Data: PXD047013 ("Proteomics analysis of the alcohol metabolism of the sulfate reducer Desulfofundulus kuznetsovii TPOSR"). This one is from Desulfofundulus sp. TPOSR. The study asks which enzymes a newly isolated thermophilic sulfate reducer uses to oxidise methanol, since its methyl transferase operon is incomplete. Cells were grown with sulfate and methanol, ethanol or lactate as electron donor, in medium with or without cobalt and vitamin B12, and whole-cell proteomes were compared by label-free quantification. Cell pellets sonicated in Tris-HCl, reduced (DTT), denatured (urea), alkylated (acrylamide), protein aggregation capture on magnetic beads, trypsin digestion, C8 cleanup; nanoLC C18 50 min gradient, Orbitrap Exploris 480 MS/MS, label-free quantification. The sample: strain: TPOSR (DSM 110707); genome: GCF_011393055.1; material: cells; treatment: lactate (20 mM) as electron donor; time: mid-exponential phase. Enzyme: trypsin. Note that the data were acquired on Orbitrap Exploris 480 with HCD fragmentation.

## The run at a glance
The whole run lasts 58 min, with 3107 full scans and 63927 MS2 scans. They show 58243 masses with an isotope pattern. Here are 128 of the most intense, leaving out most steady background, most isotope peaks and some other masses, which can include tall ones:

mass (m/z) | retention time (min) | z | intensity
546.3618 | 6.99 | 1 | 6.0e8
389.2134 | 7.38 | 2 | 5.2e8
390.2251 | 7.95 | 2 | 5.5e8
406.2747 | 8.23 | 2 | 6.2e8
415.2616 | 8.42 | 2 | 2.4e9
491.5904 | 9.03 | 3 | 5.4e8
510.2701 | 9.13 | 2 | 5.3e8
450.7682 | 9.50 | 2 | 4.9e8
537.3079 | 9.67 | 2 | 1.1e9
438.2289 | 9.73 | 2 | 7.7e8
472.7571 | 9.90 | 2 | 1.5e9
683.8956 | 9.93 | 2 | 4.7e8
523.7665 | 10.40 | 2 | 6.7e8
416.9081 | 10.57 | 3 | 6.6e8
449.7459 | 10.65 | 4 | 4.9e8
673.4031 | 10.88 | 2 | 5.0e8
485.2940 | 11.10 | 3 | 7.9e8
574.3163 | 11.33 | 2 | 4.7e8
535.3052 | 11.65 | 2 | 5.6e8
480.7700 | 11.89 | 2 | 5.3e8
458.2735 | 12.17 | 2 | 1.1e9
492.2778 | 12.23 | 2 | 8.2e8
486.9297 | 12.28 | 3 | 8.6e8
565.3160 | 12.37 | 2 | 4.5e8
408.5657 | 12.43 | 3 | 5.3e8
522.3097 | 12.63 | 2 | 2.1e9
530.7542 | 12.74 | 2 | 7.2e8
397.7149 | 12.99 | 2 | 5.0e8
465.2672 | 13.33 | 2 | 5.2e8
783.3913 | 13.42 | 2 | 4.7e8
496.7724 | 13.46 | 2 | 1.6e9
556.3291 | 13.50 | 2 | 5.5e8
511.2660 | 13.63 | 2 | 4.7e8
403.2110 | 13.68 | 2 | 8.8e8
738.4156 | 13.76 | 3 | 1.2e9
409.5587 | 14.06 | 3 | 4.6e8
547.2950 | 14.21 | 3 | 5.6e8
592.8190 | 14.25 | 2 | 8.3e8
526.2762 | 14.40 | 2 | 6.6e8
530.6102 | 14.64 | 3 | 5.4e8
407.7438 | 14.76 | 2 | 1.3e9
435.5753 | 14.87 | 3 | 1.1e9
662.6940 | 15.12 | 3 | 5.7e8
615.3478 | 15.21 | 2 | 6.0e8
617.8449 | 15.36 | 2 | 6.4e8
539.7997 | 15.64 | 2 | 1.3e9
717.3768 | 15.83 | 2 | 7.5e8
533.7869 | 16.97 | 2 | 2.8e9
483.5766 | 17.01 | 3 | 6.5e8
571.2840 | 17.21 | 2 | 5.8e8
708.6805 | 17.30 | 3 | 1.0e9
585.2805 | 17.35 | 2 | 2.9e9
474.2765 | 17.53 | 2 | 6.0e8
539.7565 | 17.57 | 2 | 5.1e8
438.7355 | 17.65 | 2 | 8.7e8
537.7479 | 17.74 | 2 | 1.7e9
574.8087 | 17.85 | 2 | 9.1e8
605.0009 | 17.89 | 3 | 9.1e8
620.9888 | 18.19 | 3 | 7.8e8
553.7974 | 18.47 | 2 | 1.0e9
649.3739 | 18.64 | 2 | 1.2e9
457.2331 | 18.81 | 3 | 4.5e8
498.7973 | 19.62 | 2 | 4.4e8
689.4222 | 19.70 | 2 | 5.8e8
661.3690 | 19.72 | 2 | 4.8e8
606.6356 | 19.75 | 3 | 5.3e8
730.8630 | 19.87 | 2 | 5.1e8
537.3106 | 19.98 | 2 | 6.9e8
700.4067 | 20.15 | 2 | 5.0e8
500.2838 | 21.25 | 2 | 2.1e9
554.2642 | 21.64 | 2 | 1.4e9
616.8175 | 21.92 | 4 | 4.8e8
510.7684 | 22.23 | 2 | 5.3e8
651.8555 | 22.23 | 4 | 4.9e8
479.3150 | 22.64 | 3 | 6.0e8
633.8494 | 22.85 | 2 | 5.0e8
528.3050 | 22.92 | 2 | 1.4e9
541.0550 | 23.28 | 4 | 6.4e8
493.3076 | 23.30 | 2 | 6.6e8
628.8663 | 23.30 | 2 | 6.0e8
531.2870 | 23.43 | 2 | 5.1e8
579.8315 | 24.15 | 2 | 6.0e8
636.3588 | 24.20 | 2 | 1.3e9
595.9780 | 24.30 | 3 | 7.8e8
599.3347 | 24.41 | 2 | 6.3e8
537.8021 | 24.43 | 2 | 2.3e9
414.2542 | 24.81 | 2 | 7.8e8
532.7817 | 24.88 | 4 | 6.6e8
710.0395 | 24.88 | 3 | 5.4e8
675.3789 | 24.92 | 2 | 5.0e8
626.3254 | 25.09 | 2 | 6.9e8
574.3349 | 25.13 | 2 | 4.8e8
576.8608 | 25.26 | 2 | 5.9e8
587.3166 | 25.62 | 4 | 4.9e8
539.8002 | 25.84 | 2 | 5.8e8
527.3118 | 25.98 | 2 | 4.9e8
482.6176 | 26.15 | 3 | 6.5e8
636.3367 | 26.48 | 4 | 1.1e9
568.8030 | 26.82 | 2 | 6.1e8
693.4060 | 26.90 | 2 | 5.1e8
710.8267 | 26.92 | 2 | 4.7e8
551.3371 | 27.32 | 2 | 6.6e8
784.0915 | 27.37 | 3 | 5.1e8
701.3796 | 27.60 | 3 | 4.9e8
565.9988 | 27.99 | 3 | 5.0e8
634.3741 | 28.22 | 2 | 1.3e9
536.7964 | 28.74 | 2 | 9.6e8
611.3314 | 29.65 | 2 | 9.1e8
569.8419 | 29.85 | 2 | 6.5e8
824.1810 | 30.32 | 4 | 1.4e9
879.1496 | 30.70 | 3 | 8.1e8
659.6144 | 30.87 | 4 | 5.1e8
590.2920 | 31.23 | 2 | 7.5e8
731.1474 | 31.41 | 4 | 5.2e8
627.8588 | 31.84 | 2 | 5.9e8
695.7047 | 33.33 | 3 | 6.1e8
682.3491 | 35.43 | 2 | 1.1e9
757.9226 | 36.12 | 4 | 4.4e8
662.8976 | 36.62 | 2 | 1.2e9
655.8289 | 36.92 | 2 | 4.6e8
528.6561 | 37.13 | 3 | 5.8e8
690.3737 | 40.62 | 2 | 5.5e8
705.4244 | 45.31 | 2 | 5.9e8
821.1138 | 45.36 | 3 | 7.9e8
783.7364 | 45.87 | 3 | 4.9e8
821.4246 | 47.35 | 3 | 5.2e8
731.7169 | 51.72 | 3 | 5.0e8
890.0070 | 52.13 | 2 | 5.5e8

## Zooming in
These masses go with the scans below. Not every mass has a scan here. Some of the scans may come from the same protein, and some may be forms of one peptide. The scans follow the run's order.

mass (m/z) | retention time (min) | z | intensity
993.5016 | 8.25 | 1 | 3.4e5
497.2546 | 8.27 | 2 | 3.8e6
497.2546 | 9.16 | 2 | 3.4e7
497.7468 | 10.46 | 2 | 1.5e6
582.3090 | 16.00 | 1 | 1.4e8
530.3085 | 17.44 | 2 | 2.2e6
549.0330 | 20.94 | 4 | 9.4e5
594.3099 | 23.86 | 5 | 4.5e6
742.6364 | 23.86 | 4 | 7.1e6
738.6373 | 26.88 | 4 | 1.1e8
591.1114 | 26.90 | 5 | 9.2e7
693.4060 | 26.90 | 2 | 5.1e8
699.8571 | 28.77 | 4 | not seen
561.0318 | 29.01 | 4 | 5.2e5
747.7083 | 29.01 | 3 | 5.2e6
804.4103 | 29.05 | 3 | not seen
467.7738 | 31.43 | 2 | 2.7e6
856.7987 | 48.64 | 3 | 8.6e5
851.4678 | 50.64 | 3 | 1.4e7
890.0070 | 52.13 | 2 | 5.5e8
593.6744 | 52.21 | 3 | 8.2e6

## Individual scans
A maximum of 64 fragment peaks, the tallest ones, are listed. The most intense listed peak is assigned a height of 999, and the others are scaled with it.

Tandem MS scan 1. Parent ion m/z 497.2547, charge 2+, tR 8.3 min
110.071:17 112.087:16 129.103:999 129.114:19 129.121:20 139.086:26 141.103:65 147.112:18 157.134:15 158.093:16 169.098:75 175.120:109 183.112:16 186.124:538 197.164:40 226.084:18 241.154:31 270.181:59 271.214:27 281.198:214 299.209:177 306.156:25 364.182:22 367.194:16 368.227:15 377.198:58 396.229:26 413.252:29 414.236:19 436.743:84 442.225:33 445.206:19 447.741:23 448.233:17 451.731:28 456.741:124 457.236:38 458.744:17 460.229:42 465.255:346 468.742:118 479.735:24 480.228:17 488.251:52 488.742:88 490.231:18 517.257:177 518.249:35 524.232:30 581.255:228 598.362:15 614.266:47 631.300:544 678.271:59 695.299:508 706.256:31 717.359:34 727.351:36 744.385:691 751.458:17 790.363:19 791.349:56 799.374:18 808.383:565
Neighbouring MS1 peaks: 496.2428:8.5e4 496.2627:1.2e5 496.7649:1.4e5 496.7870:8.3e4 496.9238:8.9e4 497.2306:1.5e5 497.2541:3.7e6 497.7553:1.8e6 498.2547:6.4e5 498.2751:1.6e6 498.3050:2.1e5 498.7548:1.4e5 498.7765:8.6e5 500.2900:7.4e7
Best match: GKLNGM[Oxidation]AMR (high)
From: Glyceraldehyde-3-phosphate dehydrogenase (SAMN02745219_00963, A0A1M6DLS5, Desulfofundulus thermosubterraneus)
Annotation: 744.385 is y7-CH4SO, 808.383 is y7, 631.300 is y6-CH4SO, 186.124 is b2, 695.299 is y6, 465.255 is prec-CH4SO++, 581.255 is y5, 281.198 is b3-H2O, 299.209 is b3, 517.257 is y5-CH4SO, 468.742 is y8++, 175.120 is y1, 488.742 is prec-NH3++, 436.743 is y8-CH4SO++, 169.098 is b2-NH3, 678.271 is y6-NH3, 377.198 is y3, 488.251 is prec-H2O++, 460.229 is y8-NH3++, 524.232 is y4, 413.252 is b4, 271.214 is a3, 396.229 is b4-NH3, 129.114 is Imm-R, 158.093 is y1-NH3, 112.087 is Imm-R-NH3

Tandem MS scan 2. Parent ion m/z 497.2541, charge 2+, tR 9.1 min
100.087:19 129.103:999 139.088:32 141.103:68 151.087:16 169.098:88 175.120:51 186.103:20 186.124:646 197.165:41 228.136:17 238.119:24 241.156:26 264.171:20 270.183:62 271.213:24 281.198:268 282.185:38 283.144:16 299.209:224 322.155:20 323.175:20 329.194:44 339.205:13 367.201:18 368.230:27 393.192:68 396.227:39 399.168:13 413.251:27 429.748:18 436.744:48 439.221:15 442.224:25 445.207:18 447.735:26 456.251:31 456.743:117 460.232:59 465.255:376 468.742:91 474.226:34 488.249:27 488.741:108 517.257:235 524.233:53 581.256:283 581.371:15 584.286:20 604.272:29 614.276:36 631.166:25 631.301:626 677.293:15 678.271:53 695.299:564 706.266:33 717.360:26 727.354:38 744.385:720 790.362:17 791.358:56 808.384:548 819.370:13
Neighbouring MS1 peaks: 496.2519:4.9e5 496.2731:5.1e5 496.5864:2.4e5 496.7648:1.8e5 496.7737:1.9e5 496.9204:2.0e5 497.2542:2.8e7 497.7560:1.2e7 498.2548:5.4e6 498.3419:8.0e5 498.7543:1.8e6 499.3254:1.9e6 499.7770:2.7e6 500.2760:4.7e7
The same precursor as scan 1. A modification may sit on another residue here, which would move the fragments between the two sites. Shared peaks include scan 1's b3, b4, y1, y4, y5, y6, y7 and y8++.
Best match: GKLNGMAM[Oxidation]R (high)
From: Glyceraldehyde-3-phosphate dehydrogenase (SAMN02745219_00963, A0A1M6DLS5, Desulfofundulus thermosubterraneus)
Annotation: 744.385 is y7-CH4SO, 186.124 is b2, 631.301 is y6-CH4SO, 695.299 is y6, 808.384 is y7, 465.255 is prec-CH4SO++, 581.256 is y5, 281.198 is b3-H2O, 517.257 is y5-CH4SO, 299.209 is b3, 488.741 is prec-NH3++, 468.742 is y8++, 169.098 is b2-NH3, 393.192 is y3, 460.232 is y8-NH3++, 791.358 is y7-NH3, 678.271 is y6-NH3, 524.233 is y4, 175.120 is y1, 436.744 is y8-CH4SO++, 329.194 is y3-CH4SO, 396.227 is b4-NH3, 282.185 is b3-NH3, 488.249 is prec-H2O++, 413.251 is b4, 271.213 is a3, 322.155 is y2, 584.286 is b6-NH3, 228.136 is int. LN

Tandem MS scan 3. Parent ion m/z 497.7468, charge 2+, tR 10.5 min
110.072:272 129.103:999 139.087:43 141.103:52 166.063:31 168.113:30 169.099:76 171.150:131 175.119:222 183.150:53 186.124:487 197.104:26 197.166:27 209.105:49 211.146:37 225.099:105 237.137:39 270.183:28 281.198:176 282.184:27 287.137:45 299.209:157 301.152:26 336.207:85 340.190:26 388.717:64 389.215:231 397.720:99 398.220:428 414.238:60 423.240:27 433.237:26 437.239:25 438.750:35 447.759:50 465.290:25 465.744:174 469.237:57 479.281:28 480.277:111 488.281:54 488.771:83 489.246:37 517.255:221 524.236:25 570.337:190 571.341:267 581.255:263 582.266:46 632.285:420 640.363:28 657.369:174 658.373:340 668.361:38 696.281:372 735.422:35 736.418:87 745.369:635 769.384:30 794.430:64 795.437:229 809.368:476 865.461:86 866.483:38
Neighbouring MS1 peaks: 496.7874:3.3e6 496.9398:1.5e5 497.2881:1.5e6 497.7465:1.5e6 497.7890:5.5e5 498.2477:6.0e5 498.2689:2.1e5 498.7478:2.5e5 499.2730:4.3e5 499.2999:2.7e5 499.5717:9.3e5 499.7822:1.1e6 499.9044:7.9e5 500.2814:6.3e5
Relative to scan 1, the neutral mass is about 0.98 Da heavier. Recurring here: that scan's b2, b3, y1, y4 and y5. Moved by the same mass, divided by the ion's charge: that scan's b4 to 414.238, y6 to 696.281, y7 to 809.368, y8++ to 469.237.
Best match: GKLN[Deamidated]GMAM[Oxidation]R (low) / GKLN[Deamidated]GM[Oxidation]AMR (low)
From: Glyceraldehyde-3-phosphate dehydrogenase (SAMN02745219_00963, A0A1M6DLS5, Desulfofundulus thermosubterraneus)
Annotation (best match): 745.369 is y7-CH4SO, 186.124 is b2, 809.368 is y7, 632.285 is y6-CH4SO, 696.281 is y6, 581.255 is y5, 175.119 is y1, 517.255 is y5-CH4SO, 281.198 is b3-H2O, 465.744 is prec-CH4SO++, 299.209 is b3, 169.099 is b2-NH3, 414.238 is b4, 469.237 is y8++, 168.113 is b2-H2O, 282.184 is b3-NH3, 437.239 is y8-CH4SO++, 524.236 is y4

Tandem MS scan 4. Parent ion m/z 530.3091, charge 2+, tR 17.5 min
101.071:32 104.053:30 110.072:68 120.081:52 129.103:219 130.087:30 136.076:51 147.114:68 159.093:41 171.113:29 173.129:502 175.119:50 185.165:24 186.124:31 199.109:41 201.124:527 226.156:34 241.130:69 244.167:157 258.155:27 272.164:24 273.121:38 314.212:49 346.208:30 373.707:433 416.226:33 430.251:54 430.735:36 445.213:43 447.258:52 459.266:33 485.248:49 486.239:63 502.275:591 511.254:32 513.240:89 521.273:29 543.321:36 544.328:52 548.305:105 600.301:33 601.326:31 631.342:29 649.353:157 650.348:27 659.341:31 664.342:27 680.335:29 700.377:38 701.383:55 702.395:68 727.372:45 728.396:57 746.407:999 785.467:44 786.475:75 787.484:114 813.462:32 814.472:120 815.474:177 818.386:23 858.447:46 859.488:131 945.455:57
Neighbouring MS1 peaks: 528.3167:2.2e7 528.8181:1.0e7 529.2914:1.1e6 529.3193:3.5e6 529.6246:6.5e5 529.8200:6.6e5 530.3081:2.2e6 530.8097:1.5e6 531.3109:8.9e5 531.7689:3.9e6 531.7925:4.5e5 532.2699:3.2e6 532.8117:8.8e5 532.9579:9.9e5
Best match: SIIPTTTGAAK (high)
From: Glyceraldehyde-3-phosphate dehydrogenase (SAMN02745219_00963, A0A1M6DLS5, Desulfofundulus thermosubterraneus)
Annotation: 746.407 is y8, 201.124 is b2, 173.129 is a2, 373.707 is y8++, 129.103 is y1-H2O, 649.353 is y7, 859.488 is y9, 548.305 is y6, 147.114 is y1, 728.396 is y8-H2O, 430.251 is y9++, 447.258 is y5, 314.212 is b3, 199.109 is int. PT, 130.087 is y1-NH3, 346.208 is y4, 631.342 is y7-H2O, 171.113 is int. PT-CO, 272.164 is y3-NH3

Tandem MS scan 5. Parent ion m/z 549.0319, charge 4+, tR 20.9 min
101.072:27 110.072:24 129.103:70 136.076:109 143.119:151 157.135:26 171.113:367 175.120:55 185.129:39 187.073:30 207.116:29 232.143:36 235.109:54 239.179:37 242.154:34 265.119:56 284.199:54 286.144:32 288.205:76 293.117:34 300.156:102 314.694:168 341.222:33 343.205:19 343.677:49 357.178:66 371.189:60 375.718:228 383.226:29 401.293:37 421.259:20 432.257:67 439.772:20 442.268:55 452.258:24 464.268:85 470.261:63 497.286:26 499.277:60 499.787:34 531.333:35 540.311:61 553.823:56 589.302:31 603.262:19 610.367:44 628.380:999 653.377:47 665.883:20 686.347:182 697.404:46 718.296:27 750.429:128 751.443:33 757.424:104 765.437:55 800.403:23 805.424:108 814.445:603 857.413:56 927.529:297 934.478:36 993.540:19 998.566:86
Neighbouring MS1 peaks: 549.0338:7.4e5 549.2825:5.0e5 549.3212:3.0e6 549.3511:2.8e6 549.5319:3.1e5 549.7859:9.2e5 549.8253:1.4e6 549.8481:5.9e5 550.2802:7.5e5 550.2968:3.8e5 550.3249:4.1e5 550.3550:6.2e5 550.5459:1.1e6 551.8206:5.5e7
Best match: HSYTNDQQILDLPHKDLR (medium) / HSYTNDQQILDLHPKDLR (very low)
From: Glyceraldehyde-3-phosphate dehydrogenase (SAMN02745219_00963, A0A1M6DLS5, Desulfofundulus thermosubterraneus), if the peptide is right
Annotation (best match): 136.076 is Imm-Y, 288.205 is y2, 553.823 is y9++, 765.437 is y6, 175.120 is y1, 610.367 is y10++, 531.333 is y4, 383.226 is y6++, 718.296 is b6, 101.072 is Imm-Q, 497.286 is y8++, 110.072 is Imm-H, 665.883 is y11-NH3++, 439.772 is y7++, 993.540 is y8, 603.262 is b5

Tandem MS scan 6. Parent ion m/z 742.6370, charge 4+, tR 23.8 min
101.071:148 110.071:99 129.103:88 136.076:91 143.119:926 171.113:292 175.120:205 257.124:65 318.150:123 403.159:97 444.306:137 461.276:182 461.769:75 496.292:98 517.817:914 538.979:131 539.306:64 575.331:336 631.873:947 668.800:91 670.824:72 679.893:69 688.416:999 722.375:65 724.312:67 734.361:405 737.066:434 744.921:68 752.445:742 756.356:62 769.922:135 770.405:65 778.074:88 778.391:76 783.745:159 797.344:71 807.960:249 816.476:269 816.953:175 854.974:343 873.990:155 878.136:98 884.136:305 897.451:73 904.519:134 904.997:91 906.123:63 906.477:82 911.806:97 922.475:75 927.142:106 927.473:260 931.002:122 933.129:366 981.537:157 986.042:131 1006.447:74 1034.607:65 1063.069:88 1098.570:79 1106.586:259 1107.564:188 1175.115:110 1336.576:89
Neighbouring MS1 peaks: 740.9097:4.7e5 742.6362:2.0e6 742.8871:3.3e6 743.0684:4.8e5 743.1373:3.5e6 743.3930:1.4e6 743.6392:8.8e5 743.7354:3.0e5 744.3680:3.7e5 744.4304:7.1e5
Best match: GLM[Oxidation]TTVHSYTNDQQILDLPHKDLRR (high)
From: Glyceraldehyde-3-phosphate dehydrogenase (SAMN02745219_00963, A0A1M6DLS5, Desulfofundulus thermosubterraneus)
Annotation: 688.416 is y11++, 631.873 is y10++, 143.119 is a2, 517.817 is y8++, 752.445 is y12++, 933.129 is y23+++, 575.331 is y9++, 884.136 is y22+++, 171.113 is b2, 816.476 is y13++, 1106.586 is y18++, 807.960 is y13-NH3++, 175.120 is y1, 461.276 is y7++, 783.745 is y19+++, 981.537 is y16++, 873.990 is y14++, 101.071 is Imm-Q, 444.306 is y3, 904.519 is y7-NH3, 318.150 is b3, 931.002 is y15++, 1175.115 is y19++, 110.071 is Imm-H, 136.076 is Imm-Y, 668.800 is b12++, 1336.576 is b12, 1063.069 is y17++, 679.893 is y11-NH3++, 724.312 is b13-NH3++, 257.124 is int. QQ

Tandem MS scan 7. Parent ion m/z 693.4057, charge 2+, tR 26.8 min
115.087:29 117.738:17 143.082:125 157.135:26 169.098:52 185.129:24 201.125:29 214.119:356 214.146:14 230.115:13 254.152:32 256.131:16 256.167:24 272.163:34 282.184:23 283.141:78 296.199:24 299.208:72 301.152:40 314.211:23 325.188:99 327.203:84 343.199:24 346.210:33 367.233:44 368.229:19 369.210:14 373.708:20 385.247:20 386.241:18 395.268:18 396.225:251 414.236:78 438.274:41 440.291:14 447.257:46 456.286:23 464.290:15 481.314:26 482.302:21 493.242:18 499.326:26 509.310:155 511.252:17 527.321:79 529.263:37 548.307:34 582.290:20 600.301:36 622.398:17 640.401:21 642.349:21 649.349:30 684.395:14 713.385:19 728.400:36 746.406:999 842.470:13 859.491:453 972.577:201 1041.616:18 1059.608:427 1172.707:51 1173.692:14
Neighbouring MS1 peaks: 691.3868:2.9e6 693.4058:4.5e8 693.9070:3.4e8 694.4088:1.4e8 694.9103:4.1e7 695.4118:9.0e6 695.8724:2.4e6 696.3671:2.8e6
Against scan 4, this peptide measures about 326.19 Da heavier. Recurring here: scan 4's y4, y5, y6, y7, y8, y8++ and y9. Shifted by that mass: that scan's b2 to 527.321 (b6 here), b3 to 640.401 (b7 here).
Best match: AAALSIIPTTTGAAK (high)
From: Glyceraldehyde-3-phosphate dehydrogenase (SAMN02745219_00963, A0A1M6DLS5, Desulfofundulus thermosubterraneus)
Annotation: 746.406 is y8, 859.491 is y9, 1059.608 is y11, 214.119 is b3, 396.225 is b5-H2O, 972.577 is y10, 509.310 is b6-H2O, 143.082 is b2, 327.203 is b4, 527.321 is b6, 414.236 is b5, 299.208 is a4, 447.257 is y5, 301.152 is int. TGAA, 529.263 is int. PTTTGA, 728.400 is y8-H2O, 548.307 is y6, 272.163 is y3-NH3, 346.210 is y4, 649.349 is y7, 115.087 is a2, 201.125 is y2-NH3, 499.326 is a6, 157.135 is int. AL-CO, 256.167 is int. AAL, 296.199 is int. LSI-H2O, 343.199 is int. AALS, 185.129 is int. AL, 314.211 is int. LSI, 640.401 is b7, 385.247 is int. ALSI, 373.708 is y8++, 386.241 is a5, 622.398 is b7-H2O, 684.395 is prec-H2O++, 230.115 is int. TGA, 842.470 is y9-NH3

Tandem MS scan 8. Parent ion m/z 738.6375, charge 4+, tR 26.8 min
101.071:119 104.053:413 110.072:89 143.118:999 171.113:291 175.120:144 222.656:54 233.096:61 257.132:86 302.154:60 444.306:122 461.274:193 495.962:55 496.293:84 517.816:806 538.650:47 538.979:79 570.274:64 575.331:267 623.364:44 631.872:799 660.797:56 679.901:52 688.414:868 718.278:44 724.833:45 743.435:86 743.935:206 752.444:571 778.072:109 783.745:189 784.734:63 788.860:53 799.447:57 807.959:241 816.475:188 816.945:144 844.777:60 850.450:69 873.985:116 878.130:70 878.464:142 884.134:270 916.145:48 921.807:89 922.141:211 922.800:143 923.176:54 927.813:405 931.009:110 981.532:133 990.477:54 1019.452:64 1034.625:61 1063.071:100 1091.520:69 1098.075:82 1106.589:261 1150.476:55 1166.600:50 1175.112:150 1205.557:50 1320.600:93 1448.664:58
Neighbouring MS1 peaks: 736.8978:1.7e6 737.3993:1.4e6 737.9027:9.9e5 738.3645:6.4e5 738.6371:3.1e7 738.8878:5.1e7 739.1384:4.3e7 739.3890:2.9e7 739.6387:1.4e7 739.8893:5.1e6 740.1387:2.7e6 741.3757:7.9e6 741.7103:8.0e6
Relative to scan 6, this peptide measures about 16.00 Da lighter. Shared peaks include scan 6's y14++, y15++, y16++, y17++, y18++, y19++, y19+++ and y22+++. Moved by the same mass, divided by the ion's charge: that scan's b3 to 302.154, b12 to 1320.600, b12++ to 660.797, y23+++ to 927.813.
Best match: GLMTTVHSYTNDQQILDLPHKDLRR (high)
From: Glyceraldehyde-3-phosphate dehydrogenase (SAMN02745219_00963, A0A1M6DLS5, Desulfofundulus thermosubterraneus)
Annotation: 143.118 is a2, 688.414 is y11++, 517.816 is y8++, 631.872 is y10++, 752.444 is y12++, 104.053 is Imm-M, 927.813 is y23+++, 171.113 is b2, 884.134 is y22+++, 575.331 is y9++, 1106.589 is y18++, 807.959 is y13-NH3++, 743.935 is y12-NH3++, 461.274 is y7++, 783.745 is y19+++, 816.475 is y13++, 1175.112 is y19++, 175.120 is y1, 981.532 is y16++, 444.306 is y3, 101.071 is Imm-Q, 873.985 is y14++, 931.009 is y15++, 1063.071 is y17++, 1320.600 is b12, 110.072 is Imm-H, 743.435 is y12-H2O++, 1098.075 is y18-NH3++, 1091.520 is b10, 850.450 is y21+++, 233.096 is int. MT, 1034.625 is y8, 302.154 is b3, 1448.664 is b13, 660.797 is b12++, 990.477 is b9, 222.656 is y3++, 788.860 is b14++, 679.901 is y11-NH3++, 1166.600 is y19-NH3++, 1205.557 is b11, 724.833 is b13++, 623.364 is y10-NH3++

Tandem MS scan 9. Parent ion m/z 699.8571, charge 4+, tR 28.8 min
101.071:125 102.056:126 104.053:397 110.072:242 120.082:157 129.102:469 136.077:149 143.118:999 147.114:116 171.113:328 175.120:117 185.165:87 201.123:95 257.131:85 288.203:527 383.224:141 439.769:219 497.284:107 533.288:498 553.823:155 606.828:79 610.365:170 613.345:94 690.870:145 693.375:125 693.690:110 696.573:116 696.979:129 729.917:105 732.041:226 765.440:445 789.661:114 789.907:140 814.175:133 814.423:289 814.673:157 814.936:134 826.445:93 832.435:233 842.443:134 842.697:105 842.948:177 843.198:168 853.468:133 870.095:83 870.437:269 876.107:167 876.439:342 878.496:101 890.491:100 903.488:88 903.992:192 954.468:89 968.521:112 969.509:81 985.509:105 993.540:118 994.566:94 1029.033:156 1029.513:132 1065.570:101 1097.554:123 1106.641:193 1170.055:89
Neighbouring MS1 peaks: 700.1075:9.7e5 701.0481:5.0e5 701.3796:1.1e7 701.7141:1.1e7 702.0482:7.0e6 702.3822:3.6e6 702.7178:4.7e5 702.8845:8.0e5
Relative to scan 8, the neutral mass is about 155.12 Da lighter. Shared peaks include that scan's b2 and y1. Moved by the same mass, divided by the ion's charge: that scan's y17++ to 985.509 (y16++ here), y18++ to 1029.033 (y17++ here), y19++ to 1097.554 (y18++ here), y19+++ to 732.041 (y18+++ here), y22+++ to 832.435 (y21+++ here).
Best match: GLMTTVHSYTN[Deamidated]DQQILDLPHKDLR (low) / GLMTTVHSYTNDQQ[Deamidated]ILDLPHKDLR (very low) / GLMTTVHSYTNDQ[Deamidated]QILDLPHKDLR (very low)
From: Glyceraldehyde-3-phosphate dehydrogenase (SAMN02745219_00963, A0A1M6DLS5, Desulfofundulus thermosubterraneus)
Annotation (best match): 143.118 is a2, 288.203 is y2, 765.440 is y6, 104.053 is Imm-M, 876.439 is y22+++ isotope, 171.113 is b2, 110.072 is Imm-H, 832.435 is y21+++, 732.041 is y18+++, 439.769 is y7++, 1106.641 is y9, 610.365 is y10++, 876.107 is y22+++, 1029.033 is y17++, 553.823 is y9++, 136.077 is Imm-Y, 383.224 is y6++, 101.071 is Imm-Q, 1097.554 is y18++, 993.540 is y8, 175.120 is y1, 497.284 is y8++, 729.917 is y12-NH3++, 985.509 is y16++, 201.123 is int. TV

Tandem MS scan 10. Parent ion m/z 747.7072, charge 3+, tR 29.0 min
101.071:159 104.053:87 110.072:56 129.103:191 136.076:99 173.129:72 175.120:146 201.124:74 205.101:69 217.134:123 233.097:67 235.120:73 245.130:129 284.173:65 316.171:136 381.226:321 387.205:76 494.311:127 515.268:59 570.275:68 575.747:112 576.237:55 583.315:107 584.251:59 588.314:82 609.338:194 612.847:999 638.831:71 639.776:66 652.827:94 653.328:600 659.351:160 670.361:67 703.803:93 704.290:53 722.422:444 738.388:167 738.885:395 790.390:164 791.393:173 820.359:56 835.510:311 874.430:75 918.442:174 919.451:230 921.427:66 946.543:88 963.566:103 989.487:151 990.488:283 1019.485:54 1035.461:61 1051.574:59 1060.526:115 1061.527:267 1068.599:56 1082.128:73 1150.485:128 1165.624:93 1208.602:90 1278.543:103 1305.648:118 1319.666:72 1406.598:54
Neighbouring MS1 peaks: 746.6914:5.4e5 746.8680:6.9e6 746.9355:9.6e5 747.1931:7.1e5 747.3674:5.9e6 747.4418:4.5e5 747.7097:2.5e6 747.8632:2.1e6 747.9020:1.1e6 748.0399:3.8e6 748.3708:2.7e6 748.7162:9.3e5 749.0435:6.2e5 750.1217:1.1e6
Best match: MTTVHSYTNDQQILDLPHK (high)
From: Glyceraldehyde-3-phosphate dehydrogenase (SAMN02745219_00963, A0A1M6DLS5, Desulfofundulus thermosubterraneus)
Annotation: 722.422 is y6, 381.226 is y3, 835.510 is y7, 609.338 is y5, 129.103 is y1-H2O, 101.071 is Imm-Q, 1150.485 is b10, 494.311 is y4, 575.747 is b10++, 963.566 is y8, 1278.543 is b11, 136.076 is Imm-Y, 703.803 is b12++, 946.543 is y8-NH3, 104.053 is Imm-M, 205.101 is a2, 570.275 is b5, 233.097 is b2, 921.427 is b8, 639.776 is b11++, 284.173 is y2, 1035.461 is b9, 110.072 is Imm-H, 1406.598 is b12

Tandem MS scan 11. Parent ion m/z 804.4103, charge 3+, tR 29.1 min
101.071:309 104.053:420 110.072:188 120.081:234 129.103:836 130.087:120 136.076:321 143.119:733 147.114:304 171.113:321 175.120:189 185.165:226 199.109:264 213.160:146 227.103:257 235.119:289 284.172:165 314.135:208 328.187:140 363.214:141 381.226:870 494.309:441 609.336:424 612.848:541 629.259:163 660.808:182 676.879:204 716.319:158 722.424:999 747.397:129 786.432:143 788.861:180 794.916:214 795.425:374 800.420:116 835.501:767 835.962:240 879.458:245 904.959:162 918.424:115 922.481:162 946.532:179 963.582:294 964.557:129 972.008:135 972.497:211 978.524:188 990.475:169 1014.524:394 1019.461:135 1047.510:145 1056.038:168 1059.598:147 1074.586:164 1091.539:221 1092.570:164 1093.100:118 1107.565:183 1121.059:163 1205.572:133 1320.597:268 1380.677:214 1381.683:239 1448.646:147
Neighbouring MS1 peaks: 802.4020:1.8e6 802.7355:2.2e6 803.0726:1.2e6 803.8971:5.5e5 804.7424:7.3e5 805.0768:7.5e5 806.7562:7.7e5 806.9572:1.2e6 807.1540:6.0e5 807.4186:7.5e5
Compared with scan 10, this peptide measures about 170.11 Da heavier. Recurring here: scan 10's y2, y3, y4, y5, y6, y7 and y8. Shifted by that mass, divided by the ion's charge: scan 10's b8 to 1091.539 (b10 here), b9 to 1205.572 (b11 here), b10 to 1320.597 (b12 here), b10++ to 660.808 (b12++ here), b11 to 1448.646 (b13 here).
Best match: GLMTTVHSYTNDQQILDLPHK (high)
From: Glyceraldehyde-3-phosphate dehydrogenase (SAMN02745219_00963, A0A1M6DLS5, Desulfofundulus thermosubterraneus)
Annotation: 722.424 is y6, 381.226 is y3, 129.103 is y1-H2O, 835.501 is y7, 143.119 is a2, 494.309 is y4, 609.336 is y5, 104.053 is Imm-M, 136.076 is Imm-Y, 171.113 is b2, 101.071 is Imm-Q, 147.114 is y1, 963.582 is y8, 235.119 is int. PH, 1320.597 is b12, 1091.539 is b10, 110.072 is Imm-H, 660.808 is b12++, 788.861 is b14++, 946.532 is y8-NH3, 990.475 is b9, 284.172 is y2, 1074.586 is y9-NH3, 1121.059 is y19++, 904.959 is y15++, 716.319 is b13-NH3++, 1448.646 is b13, 363.214 is y3-H2O, 1205.572 is b11, 130.087 is y1-NH3

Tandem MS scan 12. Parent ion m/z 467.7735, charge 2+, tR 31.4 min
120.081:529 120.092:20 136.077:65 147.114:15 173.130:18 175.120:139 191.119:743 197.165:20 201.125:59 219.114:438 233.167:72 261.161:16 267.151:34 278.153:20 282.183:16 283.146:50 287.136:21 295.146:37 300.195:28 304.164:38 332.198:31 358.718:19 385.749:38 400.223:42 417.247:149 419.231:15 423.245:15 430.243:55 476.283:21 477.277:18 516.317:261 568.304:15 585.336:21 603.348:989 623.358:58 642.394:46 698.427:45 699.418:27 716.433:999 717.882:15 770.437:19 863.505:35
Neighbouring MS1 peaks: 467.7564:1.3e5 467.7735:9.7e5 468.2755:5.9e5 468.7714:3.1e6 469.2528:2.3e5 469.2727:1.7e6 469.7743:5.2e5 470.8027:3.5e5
Best match: AFLSVLER (high)
From: 4-hydroxy-3-polyprenylbenzoate decarboxylase (SAMN02745219_02523, A0A1M6J693, Desulfofundulus thermosubterraneus)
Annotation: 716.433 is y6, 603.348 is y5, 191.119 is a2, 120.081 is Imm-F, 219.114 is b2, 516.317 is y4, 417.247 is y3, 175.120 is y1, 233.167 is int. FL-CO, 201.125 is int. LS, 698.427 is y6-H2O, 400.223 is y3-NH3, 304.164 is y2, 863.505 is y7, 332.198 is b3, 300.195 is int. LSV, 585.336 is y5-H2O, 287.136 is y2-NH3, 358.718 is y6++, 173.130 is int. LS-CO, 282.183 is int. LSV-H2O, 261.161 is int. FL, 423.245 is y7-H2O++, 419.231 is b4

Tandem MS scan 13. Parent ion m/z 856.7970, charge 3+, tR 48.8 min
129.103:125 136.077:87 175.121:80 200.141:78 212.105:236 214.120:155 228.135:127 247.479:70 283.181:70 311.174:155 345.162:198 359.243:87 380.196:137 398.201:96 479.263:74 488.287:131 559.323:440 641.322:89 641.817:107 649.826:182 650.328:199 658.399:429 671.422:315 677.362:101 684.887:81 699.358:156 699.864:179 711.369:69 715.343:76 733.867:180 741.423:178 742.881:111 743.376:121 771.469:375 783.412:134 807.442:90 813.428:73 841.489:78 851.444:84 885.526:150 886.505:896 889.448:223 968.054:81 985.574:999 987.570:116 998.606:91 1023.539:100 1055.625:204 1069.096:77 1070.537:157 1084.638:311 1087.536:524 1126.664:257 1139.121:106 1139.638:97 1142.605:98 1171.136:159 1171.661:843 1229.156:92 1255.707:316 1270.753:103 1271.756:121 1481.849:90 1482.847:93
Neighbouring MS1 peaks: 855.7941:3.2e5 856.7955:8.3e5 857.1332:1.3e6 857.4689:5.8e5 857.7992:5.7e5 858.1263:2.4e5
Best match: LNGM[Oxidation]AMRVPTPNVSVVDLVAELAR (fairly high) / LNGMAM[Oxidation]RVPTPNVSVVDLVAELAR (very low)
From: Glyceraldehyde-3-phosphate dehydrogenase (SAMN02745219_00963, A0A1M6DLS5, Desulfofundulus thermosubterraneus)
Annotation (best match): 985.574 is y9, 886.505 is y8, 1171.661 is y11, 1087.536 is b10, 559.323 is y5, 658.399 is y6, 771.469 is y7, 1084.638 is y10, 212.105 is int. PN, 889.448 is b8, 650.328 is b12++ isotope, 649.826 is b12++, 733.867 is b14-H2O++, 699.864 is b13++ isotope, 741.423 is y14++, 1171.136 is y22++, 1070.537 is b10-NH3, 699.358 is b13++, 311.174 is int. PNV, 214.120 is int. NV, 783.412 is b15-H2O++, 488.287 is y4, 228.135 is b2, 743.376 is b14++ isotope, 1271.756 is y12 isotope, 742.881 is b14++, 1270.753 is y12, 1142.605 is y21++, 1482.847 is y14 isotope, 1481.849 is y14, 641.322 is b12-NH3++, 359.243 is y3, 968.054 is y18++, 175.121 is y1, 200.141 is a2, 1069.096 is y20++

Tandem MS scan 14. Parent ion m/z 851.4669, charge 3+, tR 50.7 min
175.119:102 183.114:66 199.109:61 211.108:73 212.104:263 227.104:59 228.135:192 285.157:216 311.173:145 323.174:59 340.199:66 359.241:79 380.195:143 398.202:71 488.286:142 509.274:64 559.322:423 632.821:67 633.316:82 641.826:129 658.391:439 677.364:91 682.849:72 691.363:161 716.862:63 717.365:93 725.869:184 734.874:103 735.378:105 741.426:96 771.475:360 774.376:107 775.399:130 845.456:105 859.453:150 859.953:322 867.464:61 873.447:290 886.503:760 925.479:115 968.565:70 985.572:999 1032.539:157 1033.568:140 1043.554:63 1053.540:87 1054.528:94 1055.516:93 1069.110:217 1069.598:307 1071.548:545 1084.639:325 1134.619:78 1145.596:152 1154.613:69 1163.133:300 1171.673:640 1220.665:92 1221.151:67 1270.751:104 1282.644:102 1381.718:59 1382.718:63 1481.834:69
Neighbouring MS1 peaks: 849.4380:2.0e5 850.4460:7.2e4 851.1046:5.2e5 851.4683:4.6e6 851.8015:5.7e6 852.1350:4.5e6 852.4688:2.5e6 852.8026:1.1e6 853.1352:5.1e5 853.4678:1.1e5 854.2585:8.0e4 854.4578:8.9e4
Compared with scan 13, the neutral mass is about 15.99 Da lighter. Shared peaks include scan 13's y7, y8, y9, y10, y11, y12, y14 and y14++. Moved by the same mass, divided by the ion's charge: scan 13's b8 to 873.447, b10 to 1071.548, b12++ to 641.826, b13++ to 691.363, b14++ to 734.874.
Best match: LNGMAMRVPTPNVSVVDLVAELAR (high)
From: Glyceraldehyde-3-phosphate dehydrogenase (SAMN02745219_00963, A0A1M6DLS5, Desulfofundulus thermosubterraneus)
Annotation: 985.572 is y9, 886.503 is y8, 1171.673 is y11, 1071.548 is b10, 658.391 is y6, 559.322 is y5, 771.475 is y7, 1084.639 is y10, 1163.133 is y22++, 873.447 is b8, 212.104 is int. PN, 285.157 is b3, 228.135 is b2, 725.869 is b14-H2O++, 691.363 is b13++, 1145.596 is b22-NH3++, 311.173 is int. PNV, 488.286 is y4, 775.399 is b15-H2O++, 641.826 is b12++, 774.376 is b7, 845.456 is prec-H2O+++, 735.378 is b14++ isotope, 1270.751 is y12, 734.874 is b14++, 175.119 is y1, 1282.644 is b12, 741.426 is y14++, 1054.528 is b10-NH3, 1053.540 is b10-H2O, 633.316 is b12-NH3++, 359.241 is y3, 1134.619 is y21++, 211.108 is b2-NH3, 682.849 is b13-NH3++, 398.202 is int. PNVS, 1154.613 is y22-NH3++, 1481.834 is y14, 632.821 is b12-H2O++, 509.274 is int. PTPNV, 1043.554 is a10, 1382.718 is b13 isotope, 199.109 is int. PT, 1381.718 is b13

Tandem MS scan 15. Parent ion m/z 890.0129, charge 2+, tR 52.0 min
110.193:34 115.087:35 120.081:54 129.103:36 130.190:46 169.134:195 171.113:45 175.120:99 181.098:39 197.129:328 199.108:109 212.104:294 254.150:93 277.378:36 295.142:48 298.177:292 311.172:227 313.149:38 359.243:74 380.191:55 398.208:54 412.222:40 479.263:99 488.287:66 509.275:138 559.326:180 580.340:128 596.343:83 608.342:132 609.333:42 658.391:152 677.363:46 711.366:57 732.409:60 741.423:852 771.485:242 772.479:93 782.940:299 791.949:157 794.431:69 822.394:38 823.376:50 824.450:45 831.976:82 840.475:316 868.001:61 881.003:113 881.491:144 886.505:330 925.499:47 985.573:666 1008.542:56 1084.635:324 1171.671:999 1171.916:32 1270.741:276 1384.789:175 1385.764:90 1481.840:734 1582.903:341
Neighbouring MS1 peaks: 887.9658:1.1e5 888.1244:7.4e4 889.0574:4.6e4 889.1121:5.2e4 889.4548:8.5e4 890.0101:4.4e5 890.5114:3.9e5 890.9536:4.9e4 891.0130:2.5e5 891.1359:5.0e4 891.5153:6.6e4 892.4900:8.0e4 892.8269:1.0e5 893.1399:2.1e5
Against scan 14, the neutral mass is about 773.37 Da lighter. Shared peaks include scan 14's y7, y8, y9, y10, y11, y12, y14 and y14++. Moved by the same mass: scan 14's b10 to 298.177 (b3 here), b12 to 509.275 (b5 here), b13 to 608.342 (b6 here).
Best match: VPTPNVSVVDLVAELAR (high)
From: Glyceraldehyde-3-phosphate dehydrogenase (SAMN02745219_00963, A0A1M6DLS5, Desulfofundulus thermosubterraneus)
Annotation: 1171.671 is y11, 741.423 is y14++, 1481.840 is y14, 985.573 is y9, 1582.903 is y15, 886.505 is y8, 197.129 is b2, 1084.635 is y10, 840.475 is y16++, 782.940 is y15-H2O++, 212.104 is int. PN, 298.177 is b3, 1270.741 is y12, 771.485 is y7, 311.172 is int. PNV, 169.134 is a2, 559.326 is y5, 1384.789 is y13, 791.949 is y15++, 658.391 is y6, 881.491 is prec-NH3++, 509.275 is b5, 608.342 is b6, 881.003 is prec-H2O++, 199.108 is int. PT, 175.120 is y1, 596.343 is int. PNVSVV, 359.243 is y3, 488.287 is y4, 732.409 is y14-H2O++, 1008.542 is b10, 398.208 is int. PNVS, 677.363 is b7-H2O, 171.113 is int. VA, 412.222 is int. TPNV, 181.098 is int. PT-H2O

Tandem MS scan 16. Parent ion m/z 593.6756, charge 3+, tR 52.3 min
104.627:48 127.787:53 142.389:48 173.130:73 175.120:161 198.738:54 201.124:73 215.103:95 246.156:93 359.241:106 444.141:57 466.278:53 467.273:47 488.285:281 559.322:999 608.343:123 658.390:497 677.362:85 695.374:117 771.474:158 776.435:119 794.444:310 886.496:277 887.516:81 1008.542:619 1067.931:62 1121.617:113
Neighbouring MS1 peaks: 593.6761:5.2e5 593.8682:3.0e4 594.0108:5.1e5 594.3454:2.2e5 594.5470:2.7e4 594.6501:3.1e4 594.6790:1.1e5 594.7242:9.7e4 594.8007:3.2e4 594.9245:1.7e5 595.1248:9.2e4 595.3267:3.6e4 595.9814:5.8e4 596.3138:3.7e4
Same neutral mass as scan 15, at another charge and at about the same time. Recurring here: that scan's b10, y1, y3, y4, y5, y6, y7 and y8.
Best match: VPTPNVSVVDLVAELAR (high)
From: Glyceraldehyde-3-phosphate dehydrogenase (SAMN02745219_00963, A0A1M6DLS5, Desulfofundulus thermosubterraneus)
Annotation: 559.322 is y5, 1008.542 is b10, 658.390 is y6, 794.444 is b8, 488.285 is y4, 886.496 is y8, 175.120 is y1, 771.474 is y7, 608.343 is b6, 776.435 is b8-H2O, 695.374 is b7, 1121.617 is b11, 359.241 is y3, 215.103 is int. VD, 246.156 is y2, 677.362 is b7-H2O

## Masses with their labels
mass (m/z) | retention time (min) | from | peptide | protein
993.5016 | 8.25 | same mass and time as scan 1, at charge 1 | GKLNGM[Oxidation]AMR | Glyceraldehyde-3-phosphate dehydrogenase (A0A1M6DLS5)
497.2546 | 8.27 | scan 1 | GKLNGM[Oxidation]AMR | Glyceraldehyde-3-phosphate dehydrogenase (A0A1M6DLS5)
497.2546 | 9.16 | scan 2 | GKLNGMAM[Oxidation]R | Glyceraldehyde-3-phosphate dehydrogenase (A0A1M6DLS5)
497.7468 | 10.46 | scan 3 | GKLN[Deamidated]GMAM[Oxidation]R (site uncertain) | Glyceraldehyde-3-phosphate dehydrogenase (A0A1M6DLS5)
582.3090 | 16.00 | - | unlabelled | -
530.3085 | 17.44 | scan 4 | SIIPTTTGAAK | Glyceraldehyde-3-phosphate dehydrogenase (A0A1M6DLS5)
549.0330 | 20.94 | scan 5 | HSYTNDQQILDLPHKDLR (uncertain) | Glyceraldehyde-3-phosphate dehydrogenase (A0A1M6DLS5), if the peptide is right
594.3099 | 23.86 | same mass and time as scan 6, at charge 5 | GLM[Oxidation]TTVHSYTNDQQILDLPHKDLRR | Glyceraldehyde-3-phosphate dehydrogenase (A0A1M6DLS5)
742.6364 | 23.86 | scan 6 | GLM[Oxidation]TTVHSYTNDQQILDLPHKDLRR | Glyceraldehyde-3-phosphate dehydrogenase (A0A1M6DLS5)
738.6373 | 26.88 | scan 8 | GLMTTVHSYTNDQQILDLPHKDLRR | Glyceraldehyde-3-phosphate dehydrogenase (A0A1M6DLS5)
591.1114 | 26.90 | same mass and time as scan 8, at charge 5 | GLMTTVHSYTNDQQILDLPHKDLRR | Glyceraldehyde-3-phosphate dehydrogenase (A0A1M6DLS5)
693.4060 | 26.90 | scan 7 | AAALSIIPTTTGAAK | Glyceraldehyde-3-phosphate dehydrogenase (A0A1M6DLS5)
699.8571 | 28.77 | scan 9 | GLMTTVHSYTN[Deamidated]DQQILDLPHKDLR (site uncertain) | Glyceraldehyde-3-phosphate dehydrogenase (A0A1M6DLS5)
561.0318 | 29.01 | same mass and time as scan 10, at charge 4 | MTTVHSYTNDQQILDLPHK | Glyceraldehyde-3-phosphate dehydrogenase (A0A1M6DLS5)
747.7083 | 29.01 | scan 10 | MTTVHSYTNDQQILDLPHK | Glyceraldehyde-3-phosphate dehydrogenase (A0A1M6DLS5)
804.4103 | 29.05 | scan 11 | GLMTTVHSYTNDQQILDLPHK | Glyceraldehyde-3-phosphate dehydrogenase (A0A1M6DLS5)
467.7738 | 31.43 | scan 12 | AFLSVLER | 4-hydroxy-3-polyprenylbenzoate decarboxylase (A0A1M6J693)
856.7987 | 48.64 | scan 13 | LNGM[Oxidation]AMRVPTPNVSVVDLVAELAR (site uncertain) | Glyceraldehyde-3-phosphate dehydrogenase (A0A1M6DLS5)
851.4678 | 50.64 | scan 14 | LNGMAMRVPTPNVSVVDLVAELAR | Glyceraldehyde-3-phosphate dehydrogenase (A0A1M6DLS5)
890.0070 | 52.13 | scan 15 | VPTPNVSVVDLVAELAR | Glyceraldehyde-3-phosphate dehydrogenase (A0A1M6DLS5)
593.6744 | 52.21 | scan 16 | VPTPNVSVVDLVAELAR | Glyceraldehyde-3-phosphate dehydrogenase (A0A1M6DLS5)

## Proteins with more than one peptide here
- Scans 1, 2, 3, 4, 6, 7, 8, 9, 10, 11, 13, 14, 15 and 16: 9 peptides of Glyceraldehyde-3-phosphate dehydrogenase (SAMN02745219_00963, A0A1M6DLS5, Desulfofundulus thermosubterraneus). These scans cover residues 173-197, 200-214 and 225-250 of its 335 residues. Scan 5 may belong here too.